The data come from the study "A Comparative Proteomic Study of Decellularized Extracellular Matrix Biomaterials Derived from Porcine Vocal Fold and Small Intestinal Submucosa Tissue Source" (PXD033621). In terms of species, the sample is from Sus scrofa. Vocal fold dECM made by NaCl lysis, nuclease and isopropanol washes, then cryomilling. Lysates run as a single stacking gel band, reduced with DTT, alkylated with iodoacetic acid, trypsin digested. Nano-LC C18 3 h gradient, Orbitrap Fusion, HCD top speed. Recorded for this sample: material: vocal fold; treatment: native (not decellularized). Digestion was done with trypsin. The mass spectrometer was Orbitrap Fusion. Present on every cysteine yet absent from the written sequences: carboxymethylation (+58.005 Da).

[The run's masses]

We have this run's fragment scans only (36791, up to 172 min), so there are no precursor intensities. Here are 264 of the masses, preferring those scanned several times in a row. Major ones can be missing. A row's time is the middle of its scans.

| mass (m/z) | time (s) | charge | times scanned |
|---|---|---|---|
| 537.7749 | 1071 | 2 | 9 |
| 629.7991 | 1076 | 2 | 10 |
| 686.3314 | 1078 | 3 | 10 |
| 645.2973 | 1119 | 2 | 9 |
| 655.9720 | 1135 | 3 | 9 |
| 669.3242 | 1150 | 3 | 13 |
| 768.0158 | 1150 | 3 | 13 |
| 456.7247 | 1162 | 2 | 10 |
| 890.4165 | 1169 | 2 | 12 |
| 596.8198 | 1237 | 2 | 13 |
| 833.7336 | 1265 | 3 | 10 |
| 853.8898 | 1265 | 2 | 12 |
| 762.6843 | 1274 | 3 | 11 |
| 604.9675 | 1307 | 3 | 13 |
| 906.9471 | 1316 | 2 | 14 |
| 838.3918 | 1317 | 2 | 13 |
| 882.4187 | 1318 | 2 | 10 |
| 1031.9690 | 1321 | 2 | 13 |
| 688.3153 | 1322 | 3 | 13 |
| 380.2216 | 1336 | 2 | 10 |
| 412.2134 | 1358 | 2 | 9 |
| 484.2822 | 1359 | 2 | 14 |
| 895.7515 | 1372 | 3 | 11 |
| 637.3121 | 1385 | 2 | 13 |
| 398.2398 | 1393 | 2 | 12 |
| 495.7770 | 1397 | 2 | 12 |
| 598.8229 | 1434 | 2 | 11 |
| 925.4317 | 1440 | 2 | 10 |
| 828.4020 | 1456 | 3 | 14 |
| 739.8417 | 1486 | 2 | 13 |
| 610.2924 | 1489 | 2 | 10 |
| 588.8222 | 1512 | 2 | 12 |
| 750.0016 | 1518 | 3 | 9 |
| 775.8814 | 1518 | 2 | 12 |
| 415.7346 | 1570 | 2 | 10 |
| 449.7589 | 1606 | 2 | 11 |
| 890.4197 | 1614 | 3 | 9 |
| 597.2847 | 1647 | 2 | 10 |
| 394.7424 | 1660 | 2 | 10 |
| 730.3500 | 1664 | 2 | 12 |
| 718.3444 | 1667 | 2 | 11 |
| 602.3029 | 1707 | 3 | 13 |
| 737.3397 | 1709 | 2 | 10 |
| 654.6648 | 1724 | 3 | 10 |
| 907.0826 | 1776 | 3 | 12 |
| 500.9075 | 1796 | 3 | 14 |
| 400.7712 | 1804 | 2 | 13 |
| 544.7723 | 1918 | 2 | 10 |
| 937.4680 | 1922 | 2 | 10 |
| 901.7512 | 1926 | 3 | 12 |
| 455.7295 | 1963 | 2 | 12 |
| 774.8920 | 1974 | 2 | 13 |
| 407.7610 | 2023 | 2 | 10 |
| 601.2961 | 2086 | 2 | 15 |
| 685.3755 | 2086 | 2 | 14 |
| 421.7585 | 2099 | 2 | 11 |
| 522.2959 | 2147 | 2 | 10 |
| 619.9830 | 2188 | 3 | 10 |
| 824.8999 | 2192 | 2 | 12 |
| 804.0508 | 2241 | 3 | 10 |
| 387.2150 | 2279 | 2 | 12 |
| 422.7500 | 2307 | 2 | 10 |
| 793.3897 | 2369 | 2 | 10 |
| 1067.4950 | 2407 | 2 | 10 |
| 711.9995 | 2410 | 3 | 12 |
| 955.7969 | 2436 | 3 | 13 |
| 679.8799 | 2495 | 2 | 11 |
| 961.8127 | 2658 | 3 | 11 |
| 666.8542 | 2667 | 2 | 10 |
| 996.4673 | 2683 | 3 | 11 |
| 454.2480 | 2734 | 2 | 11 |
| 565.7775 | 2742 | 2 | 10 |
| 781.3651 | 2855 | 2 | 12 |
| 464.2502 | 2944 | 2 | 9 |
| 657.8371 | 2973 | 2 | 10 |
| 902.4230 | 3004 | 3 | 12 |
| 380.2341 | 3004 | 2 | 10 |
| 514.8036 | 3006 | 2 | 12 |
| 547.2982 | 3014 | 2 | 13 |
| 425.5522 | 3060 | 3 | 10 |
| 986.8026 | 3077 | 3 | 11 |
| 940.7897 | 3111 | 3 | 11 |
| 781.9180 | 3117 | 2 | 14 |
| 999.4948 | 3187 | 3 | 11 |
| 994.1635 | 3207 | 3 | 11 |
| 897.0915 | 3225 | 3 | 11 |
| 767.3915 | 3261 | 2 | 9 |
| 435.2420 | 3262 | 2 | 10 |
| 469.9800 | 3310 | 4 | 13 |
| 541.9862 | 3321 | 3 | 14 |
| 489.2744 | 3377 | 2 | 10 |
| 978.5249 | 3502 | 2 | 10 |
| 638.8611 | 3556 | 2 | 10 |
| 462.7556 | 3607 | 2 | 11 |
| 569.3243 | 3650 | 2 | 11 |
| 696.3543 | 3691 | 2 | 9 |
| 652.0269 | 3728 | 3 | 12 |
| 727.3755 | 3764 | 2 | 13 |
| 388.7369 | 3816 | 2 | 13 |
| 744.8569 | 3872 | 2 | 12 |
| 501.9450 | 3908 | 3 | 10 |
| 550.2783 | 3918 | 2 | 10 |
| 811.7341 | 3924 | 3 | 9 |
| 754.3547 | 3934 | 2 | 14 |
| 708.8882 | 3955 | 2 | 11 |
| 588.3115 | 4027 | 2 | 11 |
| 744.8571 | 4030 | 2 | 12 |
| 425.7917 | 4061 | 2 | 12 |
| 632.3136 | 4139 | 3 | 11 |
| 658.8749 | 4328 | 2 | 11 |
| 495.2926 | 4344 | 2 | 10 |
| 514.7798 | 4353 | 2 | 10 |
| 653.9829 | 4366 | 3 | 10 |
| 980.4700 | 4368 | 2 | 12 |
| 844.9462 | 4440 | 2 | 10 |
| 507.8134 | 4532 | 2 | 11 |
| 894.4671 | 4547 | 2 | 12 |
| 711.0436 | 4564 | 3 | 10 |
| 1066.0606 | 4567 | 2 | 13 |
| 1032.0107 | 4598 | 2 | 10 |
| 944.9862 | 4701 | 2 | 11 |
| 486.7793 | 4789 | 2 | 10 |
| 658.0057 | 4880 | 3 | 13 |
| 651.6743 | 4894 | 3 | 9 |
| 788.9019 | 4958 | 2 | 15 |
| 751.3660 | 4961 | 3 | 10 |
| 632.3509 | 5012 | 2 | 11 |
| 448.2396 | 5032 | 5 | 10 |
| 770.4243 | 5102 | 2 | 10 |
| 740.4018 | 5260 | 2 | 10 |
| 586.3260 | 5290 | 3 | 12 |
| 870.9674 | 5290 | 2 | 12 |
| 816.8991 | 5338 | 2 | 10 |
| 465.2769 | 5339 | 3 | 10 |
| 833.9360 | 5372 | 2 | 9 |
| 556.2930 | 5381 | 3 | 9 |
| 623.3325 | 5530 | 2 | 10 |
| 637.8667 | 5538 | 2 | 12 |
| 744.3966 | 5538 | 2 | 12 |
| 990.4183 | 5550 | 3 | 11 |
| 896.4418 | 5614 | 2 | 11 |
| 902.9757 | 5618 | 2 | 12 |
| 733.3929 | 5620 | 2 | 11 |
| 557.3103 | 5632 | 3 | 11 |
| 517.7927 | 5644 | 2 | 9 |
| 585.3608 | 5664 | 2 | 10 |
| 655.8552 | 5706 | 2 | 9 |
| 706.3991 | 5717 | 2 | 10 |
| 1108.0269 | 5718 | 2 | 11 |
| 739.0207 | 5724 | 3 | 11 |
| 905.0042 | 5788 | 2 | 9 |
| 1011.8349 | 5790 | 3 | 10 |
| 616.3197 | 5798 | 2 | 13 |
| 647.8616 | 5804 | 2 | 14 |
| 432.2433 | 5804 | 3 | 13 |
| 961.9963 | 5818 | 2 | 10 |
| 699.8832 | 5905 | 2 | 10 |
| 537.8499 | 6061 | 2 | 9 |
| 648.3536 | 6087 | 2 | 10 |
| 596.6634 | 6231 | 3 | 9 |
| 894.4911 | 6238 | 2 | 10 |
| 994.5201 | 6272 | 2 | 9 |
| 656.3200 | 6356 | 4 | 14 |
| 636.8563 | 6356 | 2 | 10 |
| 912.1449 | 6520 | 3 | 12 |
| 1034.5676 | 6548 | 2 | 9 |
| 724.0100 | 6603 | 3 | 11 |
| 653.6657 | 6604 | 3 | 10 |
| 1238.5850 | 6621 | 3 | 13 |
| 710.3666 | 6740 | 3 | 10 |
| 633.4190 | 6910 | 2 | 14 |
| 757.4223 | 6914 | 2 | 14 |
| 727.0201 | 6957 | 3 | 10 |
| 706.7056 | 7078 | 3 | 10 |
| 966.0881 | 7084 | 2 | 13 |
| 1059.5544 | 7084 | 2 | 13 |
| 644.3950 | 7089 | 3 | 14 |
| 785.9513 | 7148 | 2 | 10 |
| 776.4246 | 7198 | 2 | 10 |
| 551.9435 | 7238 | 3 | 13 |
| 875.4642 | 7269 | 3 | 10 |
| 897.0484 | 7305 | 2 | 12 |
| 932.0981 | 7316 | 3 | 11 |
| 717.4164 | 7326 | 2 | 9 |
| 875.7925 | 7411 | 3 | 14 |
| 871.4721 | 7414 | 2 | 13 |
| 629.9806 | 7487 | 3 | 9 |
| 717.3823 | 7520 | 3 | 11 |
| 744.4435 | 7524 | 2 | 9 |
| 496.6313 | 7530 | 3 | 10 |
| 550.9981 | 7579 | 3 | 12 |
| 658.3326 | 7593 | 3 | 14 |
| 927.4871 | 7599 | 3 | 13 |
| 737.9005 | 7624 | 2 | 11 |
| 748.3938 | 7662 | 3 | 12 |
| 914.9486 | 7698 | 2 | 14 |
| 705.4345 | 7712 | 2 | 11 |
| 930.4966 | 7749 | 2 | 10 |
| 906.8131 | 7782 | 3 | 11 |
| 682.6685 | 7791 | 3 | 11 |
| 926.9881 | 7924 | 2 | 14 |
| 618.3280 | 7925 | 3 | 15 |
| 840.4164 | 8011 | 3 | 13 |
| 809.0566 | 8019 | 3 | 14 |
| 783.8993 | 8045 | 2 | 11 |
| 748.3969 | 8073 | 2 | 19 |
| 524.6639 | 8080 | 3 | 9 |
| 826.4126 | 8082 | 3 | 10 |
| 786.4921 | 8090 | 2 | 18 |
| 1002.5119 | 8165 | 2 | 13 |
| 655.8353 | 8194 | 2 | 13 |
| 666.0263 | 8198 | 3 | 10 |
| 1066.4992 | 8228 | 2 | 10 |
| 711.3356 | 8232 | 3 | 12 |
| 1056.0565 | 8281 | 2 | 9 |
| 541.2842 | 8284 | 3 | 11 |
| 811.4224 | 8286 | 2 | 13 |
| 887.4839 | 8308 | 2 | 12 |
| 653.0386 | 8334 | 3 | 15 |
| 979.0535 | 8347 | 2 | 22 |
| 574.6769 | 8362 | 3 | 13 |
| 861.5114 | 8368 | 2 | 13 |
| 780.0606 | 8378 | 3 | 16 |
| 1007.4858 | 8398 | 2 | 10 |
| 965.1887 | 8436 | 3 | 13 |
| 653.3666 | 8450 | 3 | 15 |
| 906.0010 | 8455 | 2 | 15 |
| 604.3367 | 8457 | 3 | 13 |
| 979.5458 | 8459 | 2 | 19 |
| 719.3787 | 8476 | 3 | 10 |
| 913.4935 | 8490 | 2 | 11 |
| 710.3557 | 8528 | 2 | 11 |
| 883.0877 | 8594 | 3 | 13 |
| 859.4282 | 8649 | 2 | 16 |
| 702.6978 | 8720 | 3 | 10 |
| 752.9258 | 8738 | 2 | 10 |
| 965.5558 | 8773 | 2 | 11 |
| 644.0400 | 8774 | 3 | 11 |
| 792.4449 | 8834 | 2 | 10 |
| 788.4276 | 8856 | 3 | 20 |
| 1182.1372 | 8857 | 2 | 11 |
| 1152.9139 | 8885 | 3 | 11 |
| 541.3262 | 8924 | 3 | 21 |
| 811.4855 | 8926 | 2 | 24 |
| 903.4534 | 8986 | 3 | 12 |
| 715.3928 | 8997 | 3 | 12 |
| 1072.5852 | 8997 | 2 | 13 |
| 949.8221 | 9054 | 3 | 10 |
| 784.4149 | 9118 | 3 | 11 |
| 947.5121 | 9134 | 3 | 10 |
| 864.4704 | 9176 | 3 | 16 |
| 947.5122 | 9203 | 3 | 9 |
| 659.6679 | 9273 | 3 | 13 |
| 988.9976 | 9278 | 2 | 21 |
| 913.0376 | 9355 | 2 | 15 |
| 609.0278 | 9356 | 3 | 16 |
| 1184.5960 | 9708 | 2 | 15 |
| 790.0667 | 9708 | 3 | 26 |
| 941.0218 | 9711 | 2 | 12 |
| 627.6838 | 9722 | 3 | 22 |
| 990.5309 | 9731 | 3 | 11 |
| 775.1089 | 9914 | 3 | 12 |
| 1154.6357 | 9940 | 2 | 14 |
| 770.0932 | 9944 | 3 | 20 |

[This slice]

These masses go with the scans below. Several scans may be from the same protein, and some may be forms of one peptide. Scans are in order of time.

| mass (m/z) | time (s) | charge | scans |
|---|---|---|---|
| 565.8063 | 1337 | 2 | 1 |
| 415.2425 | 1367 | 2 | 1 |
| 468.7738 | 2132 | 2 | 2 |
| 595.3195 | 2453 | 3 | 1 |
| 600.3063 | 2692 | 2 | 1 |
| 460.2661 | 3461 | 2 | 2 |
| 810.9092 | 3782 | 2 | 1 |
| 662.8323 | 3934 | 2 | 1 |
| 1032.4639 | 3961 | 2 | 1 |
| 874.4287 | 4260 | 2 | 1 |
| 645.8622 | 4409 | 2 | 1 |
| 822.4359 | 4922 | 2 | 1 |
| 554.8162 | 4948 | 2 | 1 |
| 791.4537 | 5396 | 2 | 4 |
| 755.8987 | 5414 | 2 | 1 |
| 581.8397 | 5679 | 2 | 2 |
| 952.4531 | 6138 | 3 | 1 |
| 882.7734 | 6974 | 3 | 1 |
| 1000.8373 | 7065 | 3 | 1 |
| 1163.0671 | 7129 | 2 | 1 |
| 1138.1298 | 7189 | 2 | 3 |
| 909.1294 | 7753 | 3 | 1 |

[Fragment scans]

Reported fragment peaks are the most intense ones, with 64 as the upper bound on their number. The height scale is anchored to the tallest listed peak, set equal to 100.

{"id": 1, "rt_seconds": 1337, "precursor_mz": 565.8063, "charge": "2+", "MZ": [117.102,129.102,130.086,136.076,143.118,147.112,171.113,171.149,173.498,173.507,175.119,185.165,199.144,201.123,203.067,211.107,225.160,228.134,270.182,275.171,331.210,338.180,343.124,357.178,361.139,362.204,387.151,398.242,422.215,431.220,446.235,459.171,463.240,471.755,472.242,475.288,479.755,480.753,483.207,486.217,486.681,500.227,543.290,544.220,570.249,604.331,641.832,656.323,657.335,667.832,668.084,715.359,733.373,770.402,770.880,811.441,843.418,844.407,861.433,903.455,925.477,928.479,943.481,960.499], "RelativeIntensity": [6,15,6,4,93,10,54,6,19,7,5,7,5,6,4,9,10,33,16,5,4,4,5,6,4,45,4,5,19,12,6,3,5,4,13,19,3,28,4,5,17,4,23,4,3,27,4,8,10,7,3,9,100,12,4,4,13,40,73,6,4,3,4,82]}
Marked peaks:
- 147.112: y(1) +K
- 275.171: y(2) +Q
- 362.204: y(3) +S
- 475.288: y(4) +I
- 604.331: y(5) +E
- 733.373: y(6) +E
- 861.433: y(7) +Q
- 431.220: y(7)^2+
- 960.499: y(8) +V
- 480.753: y(8)^2+
- 171.113: b(2) +AV
- 270.182: b(3) +V
- 398.242: b(4) +Q
- 656.323: b(6) +EE
- 129.102: y(1)-18
- 130.086: y(1)-17
- 715.359: y(6)-18
- 843.418: y(7)-18
- 844.407: y(7)-17
- 422.215: y(7)-18^2+
- 943.481: y(8)-17
- 472.242: y(8)-17^2+
- 143.118: a(2)
- 171.149: int. VV-28
- 199.144: int. VV
- 201.123: int. IS
- 228.134: int. VQ
- 357.178: int. VQE
- 387.151: int. QEE
- 486.217: int. VQEE
Candidates, best first:
1. AVVQEEISQK	0.99

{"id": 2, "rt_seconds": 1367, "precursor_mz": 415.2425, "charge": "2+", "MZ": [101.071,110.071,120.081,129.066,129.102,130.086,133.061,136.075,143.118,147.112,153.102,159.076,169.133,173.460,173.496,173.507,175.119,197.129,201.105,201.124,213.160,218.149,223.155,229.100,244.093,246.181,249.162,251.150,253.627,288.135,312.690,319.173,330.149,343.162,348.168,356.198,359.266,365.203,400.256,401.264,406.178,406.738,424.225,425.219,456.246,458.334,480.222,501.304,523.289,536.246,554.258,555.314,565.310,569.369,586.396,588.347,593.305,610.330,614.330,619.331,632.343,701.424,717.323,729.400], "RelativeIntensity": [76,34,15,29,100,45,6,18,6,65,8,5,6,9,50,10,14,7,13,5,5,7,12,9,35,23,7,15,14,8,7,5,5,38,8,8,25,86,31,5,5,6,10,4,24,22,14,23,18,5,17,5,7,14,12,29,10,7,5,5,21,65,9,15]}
Marked peaks:
- 147.112: y(1) +K
- 246.181: y(2) +V
- 359.266: y(3) +L
- 458.334: y(4) +V
- 586.396: y(5) +Q
- 701.424: y(6) +D
- 129.066: b(2) +GA
- 244.093: b(3) +D
- 129.102: y(1)-18
- 130.086: y(1)-17
- 569.369: y(5)-17
- 101.071: a(2)
- 343.162: int. DQV
- 456.246: int. DQVL
Candidates, best first:
1. GADQVLVK	0.99

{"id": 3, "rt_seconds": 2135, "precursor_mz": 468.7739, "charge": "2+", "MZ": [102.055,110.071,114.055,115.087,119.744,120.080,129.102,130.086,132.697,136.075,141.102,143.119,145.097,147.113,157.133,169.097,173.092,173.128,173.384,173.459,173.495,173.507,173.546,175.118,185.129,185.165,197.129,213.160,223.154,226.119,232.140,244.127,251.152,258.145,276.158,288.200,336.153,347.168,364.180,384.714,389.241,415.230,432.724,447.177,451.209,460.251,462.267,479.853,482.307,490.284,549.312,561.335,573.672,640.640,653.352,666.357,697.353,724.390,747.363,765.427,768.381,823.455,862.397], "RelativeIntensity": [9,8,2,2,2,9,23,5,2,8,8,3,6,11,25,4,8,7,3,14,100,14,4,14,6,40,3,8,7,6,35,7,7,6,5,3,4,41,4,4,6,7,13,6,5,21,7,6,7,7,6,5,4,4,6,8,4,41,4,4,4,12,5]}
Marked peaks:
- 147.113: y(1) +K
- 276.158: y(2) +E
- 389.241: y(3) +I
- 490.284: y(4) +T
- 653.352: y(5) +Y
- 724.390: y(6) +A
- 823.455: y(7) +V
- 213.160: b(2) +IV
- 129.102: y(1)-18
- 130.086: y(1)-17
- 258.145: y(2)-18
- 185.165: a(2)
- 102.055: immonium E
- 136.075: immonium Y
Candidates, best first:
1. IVAYTIEK	0.99

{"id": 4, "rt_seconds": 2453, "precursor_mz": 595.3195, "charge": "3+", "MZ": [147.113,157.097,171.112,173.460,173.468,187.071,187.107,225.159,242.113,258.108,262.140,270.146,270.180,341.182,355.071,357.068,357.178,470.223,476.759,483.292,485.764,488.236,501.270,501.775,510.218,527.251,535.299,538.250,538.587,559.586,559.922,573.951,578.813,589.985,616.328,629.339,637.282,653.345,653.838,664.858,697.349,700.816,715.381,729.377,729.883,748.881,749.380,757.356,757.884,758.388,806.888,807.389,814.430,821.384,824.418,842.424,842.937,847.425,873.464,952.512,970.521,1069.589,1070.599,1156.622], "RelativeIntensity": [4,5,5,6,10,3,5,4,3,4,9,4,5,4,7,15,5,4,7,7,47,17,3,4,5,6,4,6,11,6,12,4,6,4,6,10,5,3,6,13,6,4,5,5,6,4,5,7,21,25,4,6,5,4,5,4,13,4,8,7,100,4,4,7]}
Marked peaks:
- 147.113: y(1) +K
- 262.140: y(2) +D
- 488.236: y(4) +PE
- 616.328: y(5) +K
- 873.464: y(8) +GTV
- 970.521: y(9) +P
- 485.764: y(9)^2+
- 1069.589: y(10) +V
- 535.299: y(10)^2+
- 1156.622: y(11) +S
- 578.813: y(11)^2+
- 629.339: y(12)^2+ +T
- 664.858: y(13)^2+ +A
- 729.377: y(14)^2+ +E
- 757.884: y(15)^2+ +G
- 842.937: y(17)^2+ +GL
- 157.097: b(2) +VG
- 270.180: b(3) +L
- 814.430: b(9)
- 470.223: y(4)-18
- 952.512: y(9)-18
- 476.759: y(9)-18^2+
- 748.881: y(15)-18^2+
- 749.380: y(15)-17^2+
- 697.349: b(8)-18
- 171.112: int. GL
- 187.071: int. GE
- 187.107: int. SV
- 258.108: int. GEA
- 341.182: int. SVPG
- 357.178: int. GLGE
- 483.292: int. PGTVK
- 729.883: y(14)^2+ 13C
- 758.388: y(15)^2+ 13C
- 1070.599: y(10) 13C
Candidates, best first:
1. VGLGEATSVPGTVKPEDK	0.99

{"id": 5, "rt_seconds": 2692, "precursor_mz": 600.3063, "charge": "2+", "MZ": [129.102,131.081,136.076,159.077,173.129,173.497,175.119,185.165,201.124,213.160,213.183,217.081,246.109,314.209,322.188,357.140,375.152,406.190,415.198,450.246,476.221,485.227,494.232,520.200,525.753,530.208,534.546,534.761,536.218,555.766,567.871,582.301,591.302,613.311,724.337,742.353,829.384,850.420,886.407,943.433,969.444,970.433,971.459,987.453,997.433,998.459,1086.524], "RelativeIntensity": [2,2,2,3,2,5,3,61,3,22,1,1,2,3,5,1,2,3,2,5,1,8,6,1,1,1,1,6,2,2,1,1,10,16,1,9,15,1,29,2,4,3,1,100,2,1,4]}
Marked peaks:
- 175.119: y(1) +R
- 322.188: y(2) +F
- 450.246: y(3) +Q
- 613.311: y(4) +Y
- 742.353: y(5) +E
- 829.384: y(6) +S
- 415.198: y(6)^2+
- 886.407: y(7) +G
- 987.453: y(8) +T
- 494.232: y(8)^2+
- 1086.524: y(9) +V
- 213.160: b(2) +LV
- 314.209: b(3) +T
- 724.337: y(5)-18
- 406.190: y(6)-18^2+
- 969.444: y(8)-18
- 970.433: y(8)-17
- 485.227: y(8)-18^2+
- 534.761: y(9)-18^2+
- 185.165: a(2)
- 591.302: precursor-18^2+
- 131.081: int. TG-28
- 159.077: int. TG
- 173.129: int. VT-28
- 201.124: int. VT
- 217.081: int. SE
- 246.109: int. TGS
- 375.152: int. TGSE
- 136.076: immonium Y
Candidates, best first:
1. LVTGSEYQFR	0.99

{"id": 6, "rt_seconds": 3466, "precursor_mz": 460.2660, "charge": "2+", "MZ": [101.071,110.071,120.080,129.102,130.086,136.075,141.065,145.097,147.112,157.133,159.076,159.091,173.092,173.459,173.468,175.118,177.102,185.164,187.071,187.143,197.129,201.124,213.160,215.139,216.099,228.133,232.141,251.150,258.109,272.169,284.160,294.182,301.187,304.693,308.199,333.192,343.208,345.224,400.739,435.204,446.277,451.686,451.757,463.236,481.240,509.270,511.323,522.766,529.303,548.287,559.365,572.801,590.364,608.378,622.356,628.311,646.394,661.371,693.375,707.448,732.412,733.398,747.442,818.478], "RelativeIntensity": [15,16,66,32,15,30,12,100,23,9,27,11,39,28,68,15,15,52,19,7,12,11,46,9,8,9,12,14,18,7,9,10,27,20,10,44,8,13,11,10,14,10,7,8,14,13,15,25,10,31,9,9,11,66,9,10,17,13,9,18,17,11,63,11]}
Marked peaks:
- 147.112: y(1) +K
- 333.192: y(2) +W
- 446.277: y(3) +L
- 559.365: y(4) +L
- 646.394: y(5) +S
- 747.442: y(6) +T
- 818.478: y(7) +A
- 173.092: b(2) +TA
- 129.102: y(1)-18
- 130.086: y(1)-17
- 400.739: y(7)-18^2+
- 145.097: a(2)
- 451.757: precursor-17^2+
- 159.091: immonium W
Candidates, best first:
1. TATSLLWK	0.99

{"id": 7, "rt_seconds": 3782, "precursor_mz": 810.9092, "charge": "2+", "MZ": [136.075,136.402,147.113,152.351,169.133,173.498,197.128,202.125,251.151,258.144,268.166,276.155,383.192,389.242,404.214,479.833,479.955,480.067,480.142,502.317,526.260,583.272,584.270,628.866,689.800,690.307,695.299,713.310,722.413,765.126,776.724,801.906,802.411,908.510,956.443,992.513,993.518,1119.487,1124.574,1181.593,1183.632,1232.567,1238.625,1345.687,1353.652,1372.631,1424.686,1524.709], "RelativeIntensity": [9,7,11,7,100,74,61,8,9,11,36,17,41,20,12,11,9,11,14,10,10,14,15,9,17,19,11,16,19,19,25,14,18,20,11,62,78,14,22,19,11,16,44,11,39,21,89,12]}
Marked peaks:
- 147.113: y(1) +K
- 276.155: y(2) +E
- 389.242: y(3) +L
- 502.317: y(4) +I
- 722.413: y(6) +GY
- 908.510: y(8) +VS
- 1124.574: y(10) +SE
- 1181.593: y(11) +G
- 1238.625: y(12) +G
- 1353.652: y(13) +D
- 1424.686: y(14) +A
- 197.128: b(2) +PV
- 268.166: b(3) +A
- 383.192: b(4) +D
- 584.270: b(7) +GGS
- 713.310: b(8) +E
- 956.443: b(11) +VSG
- 1119.487: b(12) +Y
- 1232.567: b(13) +I
- 1345.687: b(14) +L
- 258.144: y(2)-18
- 695.299: b(8)-18
- 169.133: a(2)
- 801.906: precursor-18^2+
- 802.411: precursor-17^2+
- 136.075: immonium Y
Candidates, best first:
1. PVADGGSEVSGYILEK	0.99

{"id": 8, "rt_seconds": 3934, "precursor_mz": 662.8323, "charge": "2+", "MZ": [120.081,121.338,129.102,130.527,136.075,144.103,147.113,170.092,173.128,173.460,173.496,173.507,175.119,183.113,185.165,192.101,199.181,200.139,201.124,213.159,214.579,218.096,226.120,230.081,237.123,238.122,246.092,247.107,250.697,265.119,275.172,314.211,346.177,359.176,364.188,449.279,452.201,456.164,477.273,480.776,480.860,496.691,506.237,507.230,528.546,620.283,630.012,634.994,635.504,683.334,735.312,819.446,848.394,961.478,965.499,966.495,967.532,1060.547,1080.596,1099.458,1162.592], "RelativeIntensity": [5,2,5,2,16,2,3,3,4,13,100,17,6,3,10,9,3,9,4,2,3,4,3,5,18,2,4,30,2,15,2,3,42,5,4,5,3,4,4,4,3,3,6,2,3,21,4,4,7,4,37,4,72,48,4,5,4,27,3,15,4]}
Marked peaks:
- 175.119: y(1) +R
- 506.237: y(4) +AVC
- 620.283: y(5) +N
- 735.312: y(6) +D
- 848.394: y(7) +L
- 961.478: y(8) +I
- 1060.547: y(9) +V
- 265.119: b(2) +YT
- 364.188: b(3) +V
- 477.273: b(4) +I
- 247.107: b(2)-18
- 346.177: b(3)-18
- 237.123: a(2)
- 449.279: a(4)
- 173.128: int. TV-28
- 183.113: int. TV-18
- 185.165: int. VI-28
- 201.124: int. TV
- 213.159: int. VI
- 136.075: immonium Y
Candidates, best first:
1. YTVILDNAVCR	0.99

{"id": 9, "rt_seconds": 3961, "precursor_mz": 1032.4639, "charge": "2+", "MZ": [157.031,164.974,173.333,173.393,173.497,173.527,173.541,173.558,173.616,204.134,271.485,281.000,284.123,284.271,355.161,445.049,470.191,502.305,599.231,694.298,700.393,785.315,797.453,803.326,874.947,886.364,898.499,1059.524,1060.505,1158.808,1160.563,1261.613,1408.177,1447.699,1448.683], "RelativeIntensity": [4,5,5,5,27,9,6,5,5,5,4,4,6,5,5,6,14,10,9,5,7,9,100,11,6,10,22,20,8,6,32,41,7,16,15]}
Marked peaks:
- 204.134: y(2) +GK
- 502.305: y(5) +GLQ
- 700.393: y(7) +PT
- 797.453: y(8) +P
- 898.499: y(9) +T
- 1059.524: y(10) +C
- 1160.563: y(11) +T
- 1261.613: y(12) +T
- 1447.699: y(13) +W
- 803.326: b(7)
- 284.123: b(3)-18
- 355.161: b(4)-18
- 470.191: b(5)-18
- 599.231: b(6)-18
- 785.315: b(7)-18
- 886.364: b(8)-18
Candidates, best first:
1. EATADEWTTCTPPTGLQGK	0.99

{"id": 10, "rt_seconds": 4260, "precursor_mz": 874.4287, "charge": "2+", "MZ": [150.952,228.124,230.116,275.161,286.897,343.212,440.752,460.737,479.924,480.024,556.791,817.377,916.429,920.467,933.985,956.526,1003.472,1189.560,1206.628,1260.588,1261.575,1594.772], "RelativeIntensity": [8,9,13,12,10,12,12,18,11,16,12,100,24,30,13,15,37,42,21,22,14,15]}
Marked peaks:
- 817.377: y(8)
- 916.429: y(9) +V
- 1003.472: y(10) +S
- 1189.560: y(11) +W
- 1260.588: y(12) +A
Candidates, best first:
1. TSVSLAWSVPQDEGGSK	0.90

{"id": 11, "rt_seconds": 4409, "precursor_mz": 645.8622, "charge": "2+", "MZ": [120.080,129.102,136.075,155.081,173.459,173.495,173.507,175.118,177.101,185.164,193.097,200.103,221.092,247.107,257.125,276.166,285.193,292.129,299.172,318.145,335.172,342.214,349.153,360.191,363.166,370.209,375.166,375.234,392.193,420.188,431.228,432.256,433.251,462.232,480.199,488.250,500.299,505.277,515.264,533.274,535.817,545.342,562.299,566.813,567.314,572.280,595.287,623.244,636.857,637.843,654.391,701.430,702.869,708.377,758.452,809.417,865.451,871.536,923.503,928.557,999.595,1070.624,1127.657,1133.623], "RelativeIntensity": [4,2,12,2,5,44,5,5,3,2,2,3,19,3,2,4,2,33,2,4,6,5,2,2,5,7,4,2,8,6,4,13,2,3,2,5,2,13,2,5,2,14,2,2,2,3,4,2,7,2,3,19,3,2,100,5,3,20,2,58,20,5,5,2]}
Marked peaks:
- 175.118: y(1) +R
- 276.166: y(2) +T
- 375.234: y(3) +V
- 432.256: y(4) +G
- 545.342: y(5) +L
- 701.430: y(7) +GV
- 758.452: y(8) +G
- 871.536: y(9) +L
- 928.557: y(10) +G
- 999.595: y(11) +A
- 500.299: y(11)^2+
- 1070.624: y(12) +A
- 535.817: y(12)^2+
- 1127.657: y(13) +G
- 221.092: b(2) +YG
- 292.129: b(3) +A
- 363.166: b(4) +A
- 420.188: b(5) +G
- 533.274: b(6) +L
- 342.214: y(7)-18^2+
- 515.264: b(6)-18
- 572.280: b(7)-18
- 193.097: a(2)
- 335.172: a(4)
- 392.193: a(5)
- 505.277: a(6)
- 636.857: precursor-18^2+
- 200.103: int. GAA
- 257.125: int. GAAG
- 299.172: int. AGLG
- 136.075: immonium Y
Candidates, best first:
1. YGAAGLGGVLGVTR	0.99

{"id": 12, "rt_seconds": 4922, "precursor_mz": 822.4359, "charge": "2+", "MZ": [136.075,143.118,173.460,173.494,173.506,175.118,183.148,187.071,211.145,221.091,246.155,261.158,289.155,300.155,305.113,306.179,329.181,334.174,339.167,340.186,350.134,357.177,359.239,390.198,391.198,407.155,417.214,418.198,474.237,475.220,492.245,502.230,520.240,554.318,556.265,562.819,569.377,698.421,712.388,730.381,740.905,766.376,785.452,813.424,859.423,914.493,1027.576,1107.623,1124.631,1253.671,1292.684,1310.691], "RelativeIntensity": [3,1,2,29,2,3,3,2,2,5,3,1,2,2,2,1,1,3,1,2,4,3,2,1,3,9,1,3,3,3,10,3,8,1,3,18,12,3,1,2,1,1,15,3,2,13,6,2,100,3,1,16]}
Marked peaks:
- 175.118: y(1) +R
- 246.155: y(2) +A
- 359.239: y(3) +I
- 569.377: y(5) +PI
- 698.421: y(6) +E
- 785.452: y(7) +S
- 914.493: y(8) +E
- 1027.576: y(9) +L
- 1124.631: y(10) +P
- 562.819: y(10)^2+
- 1253.671: y(11) +E
- 1310.691: y(12) +G
- 712.388: y(13)^2+ +I
- 740.905: y(14)^2+ +G
- 221.091: b(2) +YG
- 334.174: b(3) +I
- 391.198: b(4) +G
- 520.240: b(5) +E
- 730.381: b(7) +PL
- 859.423: b(8) +E
- 1292.684: y(12)-18
- 502.230: b(5)-18
- 306.179: a(3)
- 492.245: a(5)
- 813.424: precursor-18^2+
- 183.148: int. PL-28
- 187.071: int. GE
- 211.145: int. PL
- 300.155: int. IGE
- 340.186: int. EPL
- 357.177: int. GIGE
- 136.075: immonium Y
Candidates, best first:
1. YGIGEPLESEPIIAR	0.99

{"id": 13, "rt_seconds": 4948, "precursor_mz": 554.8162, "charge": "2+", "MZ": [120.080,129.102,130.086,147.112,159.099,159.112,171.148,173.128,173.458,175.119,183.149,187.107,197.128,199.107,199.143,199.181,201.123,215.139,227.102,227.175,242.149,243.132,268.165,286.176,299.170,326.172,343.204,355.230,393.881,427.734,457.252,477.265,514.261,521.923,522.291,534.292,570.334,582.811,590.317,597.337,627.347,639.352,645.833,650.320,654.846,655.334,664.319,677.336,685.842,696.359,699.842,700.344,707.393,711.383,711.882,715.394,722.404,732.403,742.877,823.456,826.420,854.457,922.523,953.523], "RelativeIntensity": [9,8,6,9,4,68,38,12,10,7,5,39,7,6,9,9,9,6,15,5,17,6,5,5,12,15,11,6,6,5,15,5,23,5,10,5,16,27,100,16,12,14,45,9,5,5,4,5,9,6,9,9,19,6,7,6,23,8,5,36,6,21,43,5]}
Marked peaks:
- 147.112: y(1) +K
- 522.291: y(4) +FEV
- 722.404: y(6) +SI
- 823.456: y(7) +T
- 922.523: y(8) +V
- 187.107: b(2) +SV
- 286.176: b(3) +V
- 129.102: y(1)-18
- 130.086: y(1)-17
- 268.165: b(3)-18
- 159.112: a(2)
- 120.080: immonium F
Candidates, best first:
1. SVVTSIFEVK	0.99
Another precursor seems to contribute: AGLLEPEVFHLNPAR (3+), giving y(1) 175.119, b(3) 242.149, b(4) 355.230, y(4) 457.252, y(5) 570.334, y(6) 707.393, y(7) 854.457, y(8) 953.523

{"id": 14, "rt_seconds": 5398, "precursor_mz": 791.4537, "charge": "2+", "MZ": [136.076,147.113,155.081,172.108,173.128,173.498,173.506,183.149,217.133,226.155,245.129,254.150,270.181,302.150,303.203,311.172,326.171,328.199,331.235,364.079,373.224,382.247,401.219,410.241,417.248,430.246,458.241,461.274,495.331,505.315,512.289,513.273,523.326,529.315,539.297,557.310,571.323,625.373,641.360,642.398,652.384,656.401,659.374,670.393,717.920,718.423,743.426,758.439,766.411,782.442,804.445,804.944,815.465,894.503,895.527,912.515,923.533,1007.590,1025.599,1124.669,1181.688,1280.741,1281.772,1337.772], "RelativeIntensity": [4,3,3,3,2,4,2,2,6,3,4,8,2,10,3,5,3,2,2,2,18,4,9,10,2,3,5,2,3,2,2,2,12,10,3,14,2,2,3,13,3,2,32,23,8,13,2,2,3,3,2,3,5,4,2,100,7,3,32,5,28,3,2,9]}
Marked peaks:
- 147.113: y(1) +K
- 303.203: y(3) +GV
- 461.274: y(5) +GT
- 659.374: y(7) +PT
- 758.439: y(8) +V
- 815.465: y(9) +G
- 912.515: y(10) +P
- 1025.599: y(11) +L
- 1124.669: y(12) +V
- 1181.688: y(13) +G
- 1337.772: y(15) +GV
- 717.920: y(16)^2+ +P
- 245.129: b(2) +FP
- 302.150: b(3) +G
- 401.219: b(4) +V
- 458.241: b(5) +G
- 557.310: b(6) +V
- 670.393: b(7) +L
- 923.533: b(10) +PGV
- 641.360: y(7)-18
- 894.503: y(10)-18
- 1007.590: y(11)-18
- 539.297: b(6)-18
- 652.384: b(7)-18
- 217.133: a(2)
- 373.224: a(4)
- 430.246: a(5)
- 529.315: a(6)
- 642.398: a(7)
- 782.442: precursor-18^2+
- 155.081: int. PG
- 254.150: int. PGV
- 270.181: int. GVL
- 311.172: int. PGVG
- 410.241: int. PGVGV
- 523.326: int. PGVGVL
- 718.423: y(16)^2+ 13C
Candidates, best first:
1. FPGVGVLPGVPTGTGVK	0.99

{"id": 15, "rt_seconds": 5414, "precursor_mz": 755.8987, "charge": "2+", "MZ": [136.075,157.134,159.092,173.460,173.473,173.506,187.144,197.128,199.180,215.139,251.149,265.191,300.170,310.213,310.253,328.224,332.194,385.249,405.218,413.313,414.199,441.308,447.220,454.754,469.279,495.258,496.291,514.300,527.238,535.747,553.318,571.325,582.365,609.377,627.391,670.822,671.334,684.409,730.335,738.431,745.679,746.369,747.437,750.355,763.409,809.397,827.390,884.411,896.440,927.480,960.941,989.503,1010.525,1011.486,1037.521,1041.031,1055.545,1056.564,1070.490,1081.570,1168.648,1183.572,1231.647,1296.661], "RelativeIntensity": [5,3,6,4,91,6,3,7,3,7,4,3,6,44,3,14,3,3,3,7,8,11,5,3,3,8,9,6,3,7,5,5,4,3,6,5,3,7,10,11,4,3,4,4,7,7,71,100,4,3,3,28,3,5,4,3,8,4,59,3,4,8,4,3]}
Marked peaks:
- 332.194: y(4)
- 447.220: y(5) +D
- 730.335: y(8) +PAD
- 827.390: y(9) +P
- 414.199: y(9)^2+
- 884.411: y(10) +G
- 1070.490: y(11) +W
- 535.747: y(11)^2+
- 1183.572: y(12) +L
- 1296.661: y(13) +L
- 215.139: b(2) +IT
- 328.224: b(3) +L
- 441.308: b(4) +L
- 627.391: b(5) +W
- 684.409: b(6) +G
- 527.238: y(11)-17^2+
- 197.128: b(2)-18
- 310.213: b(3)-18
- 609.377: b(5)-18
- 187.144: a(2)
- 413.313: a(4)
- 300.170: int. LW
- 514.300: int. TLLW
- 159.092: immonium W
Candidates, best first:
1. ITLLWGPPADDGGAK	0.99

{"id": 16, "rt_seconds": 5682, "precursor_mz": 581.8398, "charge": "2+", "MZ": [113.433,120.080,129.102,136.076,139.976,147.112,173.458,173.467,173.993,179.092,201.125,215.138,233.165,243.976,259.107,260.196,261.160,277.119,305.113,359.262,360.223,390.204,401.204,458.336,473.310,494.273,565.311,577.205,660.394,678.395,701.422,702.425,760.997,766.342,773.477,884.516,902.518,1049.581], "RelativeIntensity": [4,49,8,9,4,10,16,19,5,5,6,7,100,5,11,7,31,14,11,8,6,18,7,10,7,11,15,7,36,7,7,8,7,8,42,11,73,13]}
Marked peaks:
- 147.112: y(1) +K
- 260.196: y(2) +I
- 359.262: y(3) +V
- 458.336: y(4) +V
- 660.394: y(6) +SD
- 773.477: y(7) +I
- 902.518: y(8) +E
- 1049.581: y(9) +F
- 261.160: b(2) +LF
- 390.204: b(3) +E
- 129.102: y(1)-18
- 884.516: y(8)-18
- 233.165: a(2)
- 201.125: int. IS
- 259.107: int. FE-18
- 277.119: int. FE
- 401.204: int. SDVV
- 120.080: immonium F
Candidates, best first:
1. LFEISDVVIK	0.99

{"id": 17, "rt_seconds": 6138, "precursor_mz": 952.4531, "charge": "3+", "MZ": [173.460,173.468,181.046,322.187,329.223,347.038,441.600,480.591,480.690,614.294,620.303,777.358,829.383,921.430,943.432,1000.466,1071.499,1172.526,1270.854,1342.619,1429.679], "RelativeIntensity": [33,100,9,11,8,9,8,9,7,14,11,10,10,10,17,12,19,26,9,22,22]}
Marked peaks:
- 322.187: y(2) +FR
- 614.294: y(4) +YE
- 829.383: y(6) +SQ
- 943.432: y(7) +N
- 1071.499: y(8) +Q
- 1172.526: y(9) +T
- 1342.619: y(11) +GL
- 1429.679: y(12) +S
- 620.303: b(6)
Candidates, best first:
1. ASFTNVTETQFTVSGLTQNSQYEFR	0.90

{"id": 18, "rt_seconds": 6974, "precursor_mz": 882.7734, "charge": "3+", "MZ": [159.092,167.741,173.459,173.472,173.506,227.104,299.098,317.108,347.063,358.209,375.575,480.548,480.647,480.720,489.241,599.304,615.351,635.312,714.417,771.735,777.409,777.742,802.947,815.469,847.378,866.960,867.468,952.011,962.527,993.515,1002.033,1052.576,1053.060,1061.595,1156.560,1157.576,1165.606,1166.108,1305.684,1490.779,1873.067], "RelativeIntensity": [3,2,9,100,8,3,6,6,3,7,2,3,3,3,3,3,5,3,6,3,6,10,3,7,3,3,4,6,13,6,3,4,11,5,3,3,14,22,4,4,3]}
Marked peaks:
- 358.209: y(4)
- 615.351: y(6) +EK
- 714.417: y(7) +V
- 815.469: y(8) +T
- 962.527: y(9) +F
- 1061.595: y(10) +V
- 1490.779: y(13) +WNE
- 1002.033: y(18)^2+
- 1052.576: y(19)^2+ +T
- 1165.606: y(21)^2+ +PE
- 317.108: b(4)
- 1156.560: b(12)
- 993.515: y(18)-17^2+
- 299.098: b(4)-18
- 599.304: int. PETTGI
- 159.092: immonium W
- 1166.108: y(21)^2+ 13C
Candidates, best first:
1. GGSDPETTGIQIWNEVFTVEKPGGK	0.90

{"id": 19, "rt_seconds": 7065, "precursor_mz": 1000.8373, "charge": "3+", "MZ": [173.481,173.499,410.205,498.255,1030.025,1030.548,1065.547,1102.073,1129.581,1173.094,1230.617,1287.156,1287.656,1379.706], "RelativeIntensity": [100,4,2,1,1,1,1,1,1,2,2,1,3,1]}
Marked peaks:
- 1030.025: y(19)^2+
- 1065.547: y(20)^2+ +A
- 1129.581: y(22)^2+ +GA
- 1173.094: y(23)^2+ +S
- 1230.617: y(24)^2+ +D
- 1287.156: y(25)^2+ +I
- 1379.706: y(28)^2+ +GGA
- 410.205: b(5)-18
- 1287.656: y(25)^2+ 13C
Candidates, best first:
1. ELGGAIDSGAAFVLEQATSHISNSTQAAVR	0.60
2. anything else	0.40

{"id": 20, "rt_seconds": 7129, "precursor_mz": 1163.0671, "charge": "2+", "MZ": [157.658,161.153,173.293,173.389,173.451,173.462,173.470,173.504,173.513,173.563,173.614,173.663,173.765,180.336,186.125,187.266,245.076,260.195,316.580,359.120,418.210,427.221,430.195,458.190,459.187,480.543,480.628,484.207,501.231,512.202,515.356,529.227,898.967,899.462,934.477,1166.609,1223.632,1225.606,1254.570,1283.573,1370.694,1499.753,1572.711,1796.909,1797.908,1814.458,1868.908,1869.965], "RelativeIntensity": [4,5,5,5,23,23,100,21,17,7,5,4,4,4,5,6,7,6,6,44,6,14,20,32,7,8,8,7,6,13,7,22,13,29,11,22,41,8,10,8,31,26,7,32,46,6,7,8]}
Marked peaks:
- 260.195: y(2) +IK
- 515.356: y(5) +GVV
- 1166.609: y(10)
- 1223.632: y(11) +G
- 1370.694: y(12) +F
- 1499.753: y(13) +E
- 1796.909: y(16) +PTV
- 898.967: y(16)^2+
- 934.477: y(17)^2+ +A
- 245.076: b(2) +DE
- 359.120: b(3) +N
- 458.190: b(4) +V
- 529.227: b(5) +A
- 512.202: b(5)-17
- 430.195: a(4)
- 501.231: a(5)
- 427.221: int. PTVE
- 1797.908: y(16) 13C
Candidates, best first:
1. DENVAPTVEFGPEYFDGVVIK	0.99

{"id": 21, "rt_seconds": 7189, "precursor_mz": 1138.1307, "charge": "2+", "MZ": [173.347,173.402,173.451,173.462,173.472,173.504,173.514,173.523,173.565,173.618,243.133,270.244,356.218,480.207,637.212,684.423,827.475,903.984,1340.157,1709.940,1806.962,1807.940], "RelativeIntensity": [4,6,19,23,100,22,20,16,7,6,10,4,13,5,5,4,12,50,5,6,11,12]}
Marked peaks:
- 827.475: y(8)
- 1806.962: y(17)
- 903.984: y(17)^2+
- 243.133: b(2) +EL
- 356.218: b(3) +I
Candidates, best first:
1. ELIIPPEVDLSEIPGAQVTVR	0.90

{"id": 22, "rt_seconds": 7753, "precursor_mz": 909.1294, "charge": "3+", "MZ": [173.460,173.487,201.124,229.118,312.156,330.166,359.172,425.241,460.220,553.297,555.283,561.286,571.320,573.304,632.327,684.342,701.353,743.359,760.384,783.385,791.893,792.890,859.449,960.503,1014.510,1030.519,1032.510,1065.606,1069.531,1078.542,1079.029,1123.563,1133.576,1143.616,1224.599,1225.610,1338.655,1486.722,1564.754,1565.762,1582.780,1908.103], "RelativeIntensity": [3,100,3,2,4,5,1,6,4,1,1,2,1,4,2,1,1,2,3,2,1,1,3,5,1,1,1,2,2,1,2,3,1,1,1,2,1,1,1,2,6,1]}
Marked peaks:
- 561.286: y(5)
- 632.327: y(6) +A
- 760.384: y(7) +Q
- 859.449: y(8) +V
- 960.503: y(9) +T
- 1123.563: y(10) +Y
- 1224.599: y(11) +T
- 1338.655: y(12) +N
- 743.359: y(13)^2+ +F
- 1582.780: y(14) +P
- 791.893: y(14)^2+
- 229.118: b(2) +DL
- 330.166: b(3) +T
- 1030.519: b(9)
- 1143.616: b(10) +L
- 1564.754: y(14)-18
- 1565.762: y(14)-17
- 783.385: y(14)-17^2+
- 1069.531: y(19)-17^2+
- 312.156: b(3)-18
- 425.241: b(4)-18
- 553.297: b(5)-18
- 201.124: a(2)
- 359.172: int. PFN
- 460.220: int. QPSF
- 573.304: int. PSFQL
- 1225.610: y(11) 13C
Candidates, best first:
1. DLTIQPSFQLPFNTYTVQAGEDLK	0.99

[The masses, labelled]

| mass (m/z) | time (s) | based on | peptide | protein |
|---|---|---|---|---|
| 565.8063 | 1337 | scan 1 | AVVQEEISQK | Titin (A0A480SN35) |
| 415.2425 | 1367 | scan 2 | GADQVLVK | Titin (A0A480SN35) |
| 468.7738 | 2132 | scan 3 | IVAYTIEK | Titin (A0A480SN35) |
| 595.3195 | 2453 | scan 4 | VGLGEATSVPGTVKPEDK | Titin (A0A480SN35) |
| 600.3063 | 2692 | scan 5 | LVTGSEYQFR | Titin (A0A480SN35) |
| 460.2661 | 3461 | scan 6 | TATSLLWK | Liver carboxylesterase (Q29550) |
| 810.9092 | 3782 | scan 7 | PVADGGSEVSGYILEK | Titin (A0A480SN35) |
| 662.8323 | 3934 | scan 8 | YTVILDNAVCR | Titin (A0A480SN35) |
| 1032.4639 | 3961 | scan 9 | EATADEWTTCTPPTGLQGK | Titin (A0A480SN35) |
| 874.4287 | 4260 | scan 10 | TSVSLAWSVPQDEGGSK | Titin (A0A480SN35) |
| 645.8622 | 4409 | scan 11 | YGAAGLGGVLGVTR | Elastin (A0A480N1Y7) |
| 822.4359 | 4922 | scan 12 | YGIGEPLESEPIIAR | Titin (A0A480SN35) |
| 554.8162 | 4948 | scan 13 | SVVTSIFEVK | IARS1 |
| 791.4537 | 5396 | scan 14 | FPGVGVLPGVPTGTGVK | Elastin (A0A480N1Y7) |
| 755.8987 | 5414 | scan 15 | ITLLWGPPADDGGAK | Titin (A0A480SN35) |
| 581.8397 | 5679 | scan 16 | LFEISDVVIK | FARSB |
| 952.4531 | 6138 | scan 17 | ASFTNVTETQFTVSGLTQNSQYEFR | Titin (A0A480SN35) |
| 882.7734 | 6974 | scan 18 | GGSDPETTGIQIWNEVFTVEKPGGK | ATL3 |
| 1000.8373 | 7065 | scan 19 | ELGGAIDSGAAFVLEQATSHISNSTQAAVR (uncertain) | ATL3, if the peptide is right |
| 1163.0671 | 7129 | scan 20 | DENVAPTVEFGPEYFDGVVIK | Titin (A0A480SN35) |
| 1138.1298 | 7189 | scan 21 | ELIIPPEVDLSEIPGAQVTVR | Titin (A0A480SN35) |
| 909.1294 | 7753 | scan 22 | DLTIQPSFQLPFNTYTVQAGEDLK | Titin (A0A480SN35) |

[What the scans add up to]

- Scans 1, 2, 3, 4, 5, 7, 8, 9, 10, 12, 15, 17, 20, 21 and 22: 15 peptides of Titin (A0A480SN35). These scans cover residues 18776-18793, 19082-19105, 19657-19671, 19818-19836, 20326-20335, 21592-21616, 21758-21772, 21864-21879, 22331-22351, 22409-22419, 22661-22668, 22726-22746, 24822-24838, 26061-26068 and 27756-27765 of its 28113 residues.
- Scans 11 and 14: 2 peptides of Elastin (A0A480N1Y7). These scans cover residues 167-183 and 690-703 of its 770 residues.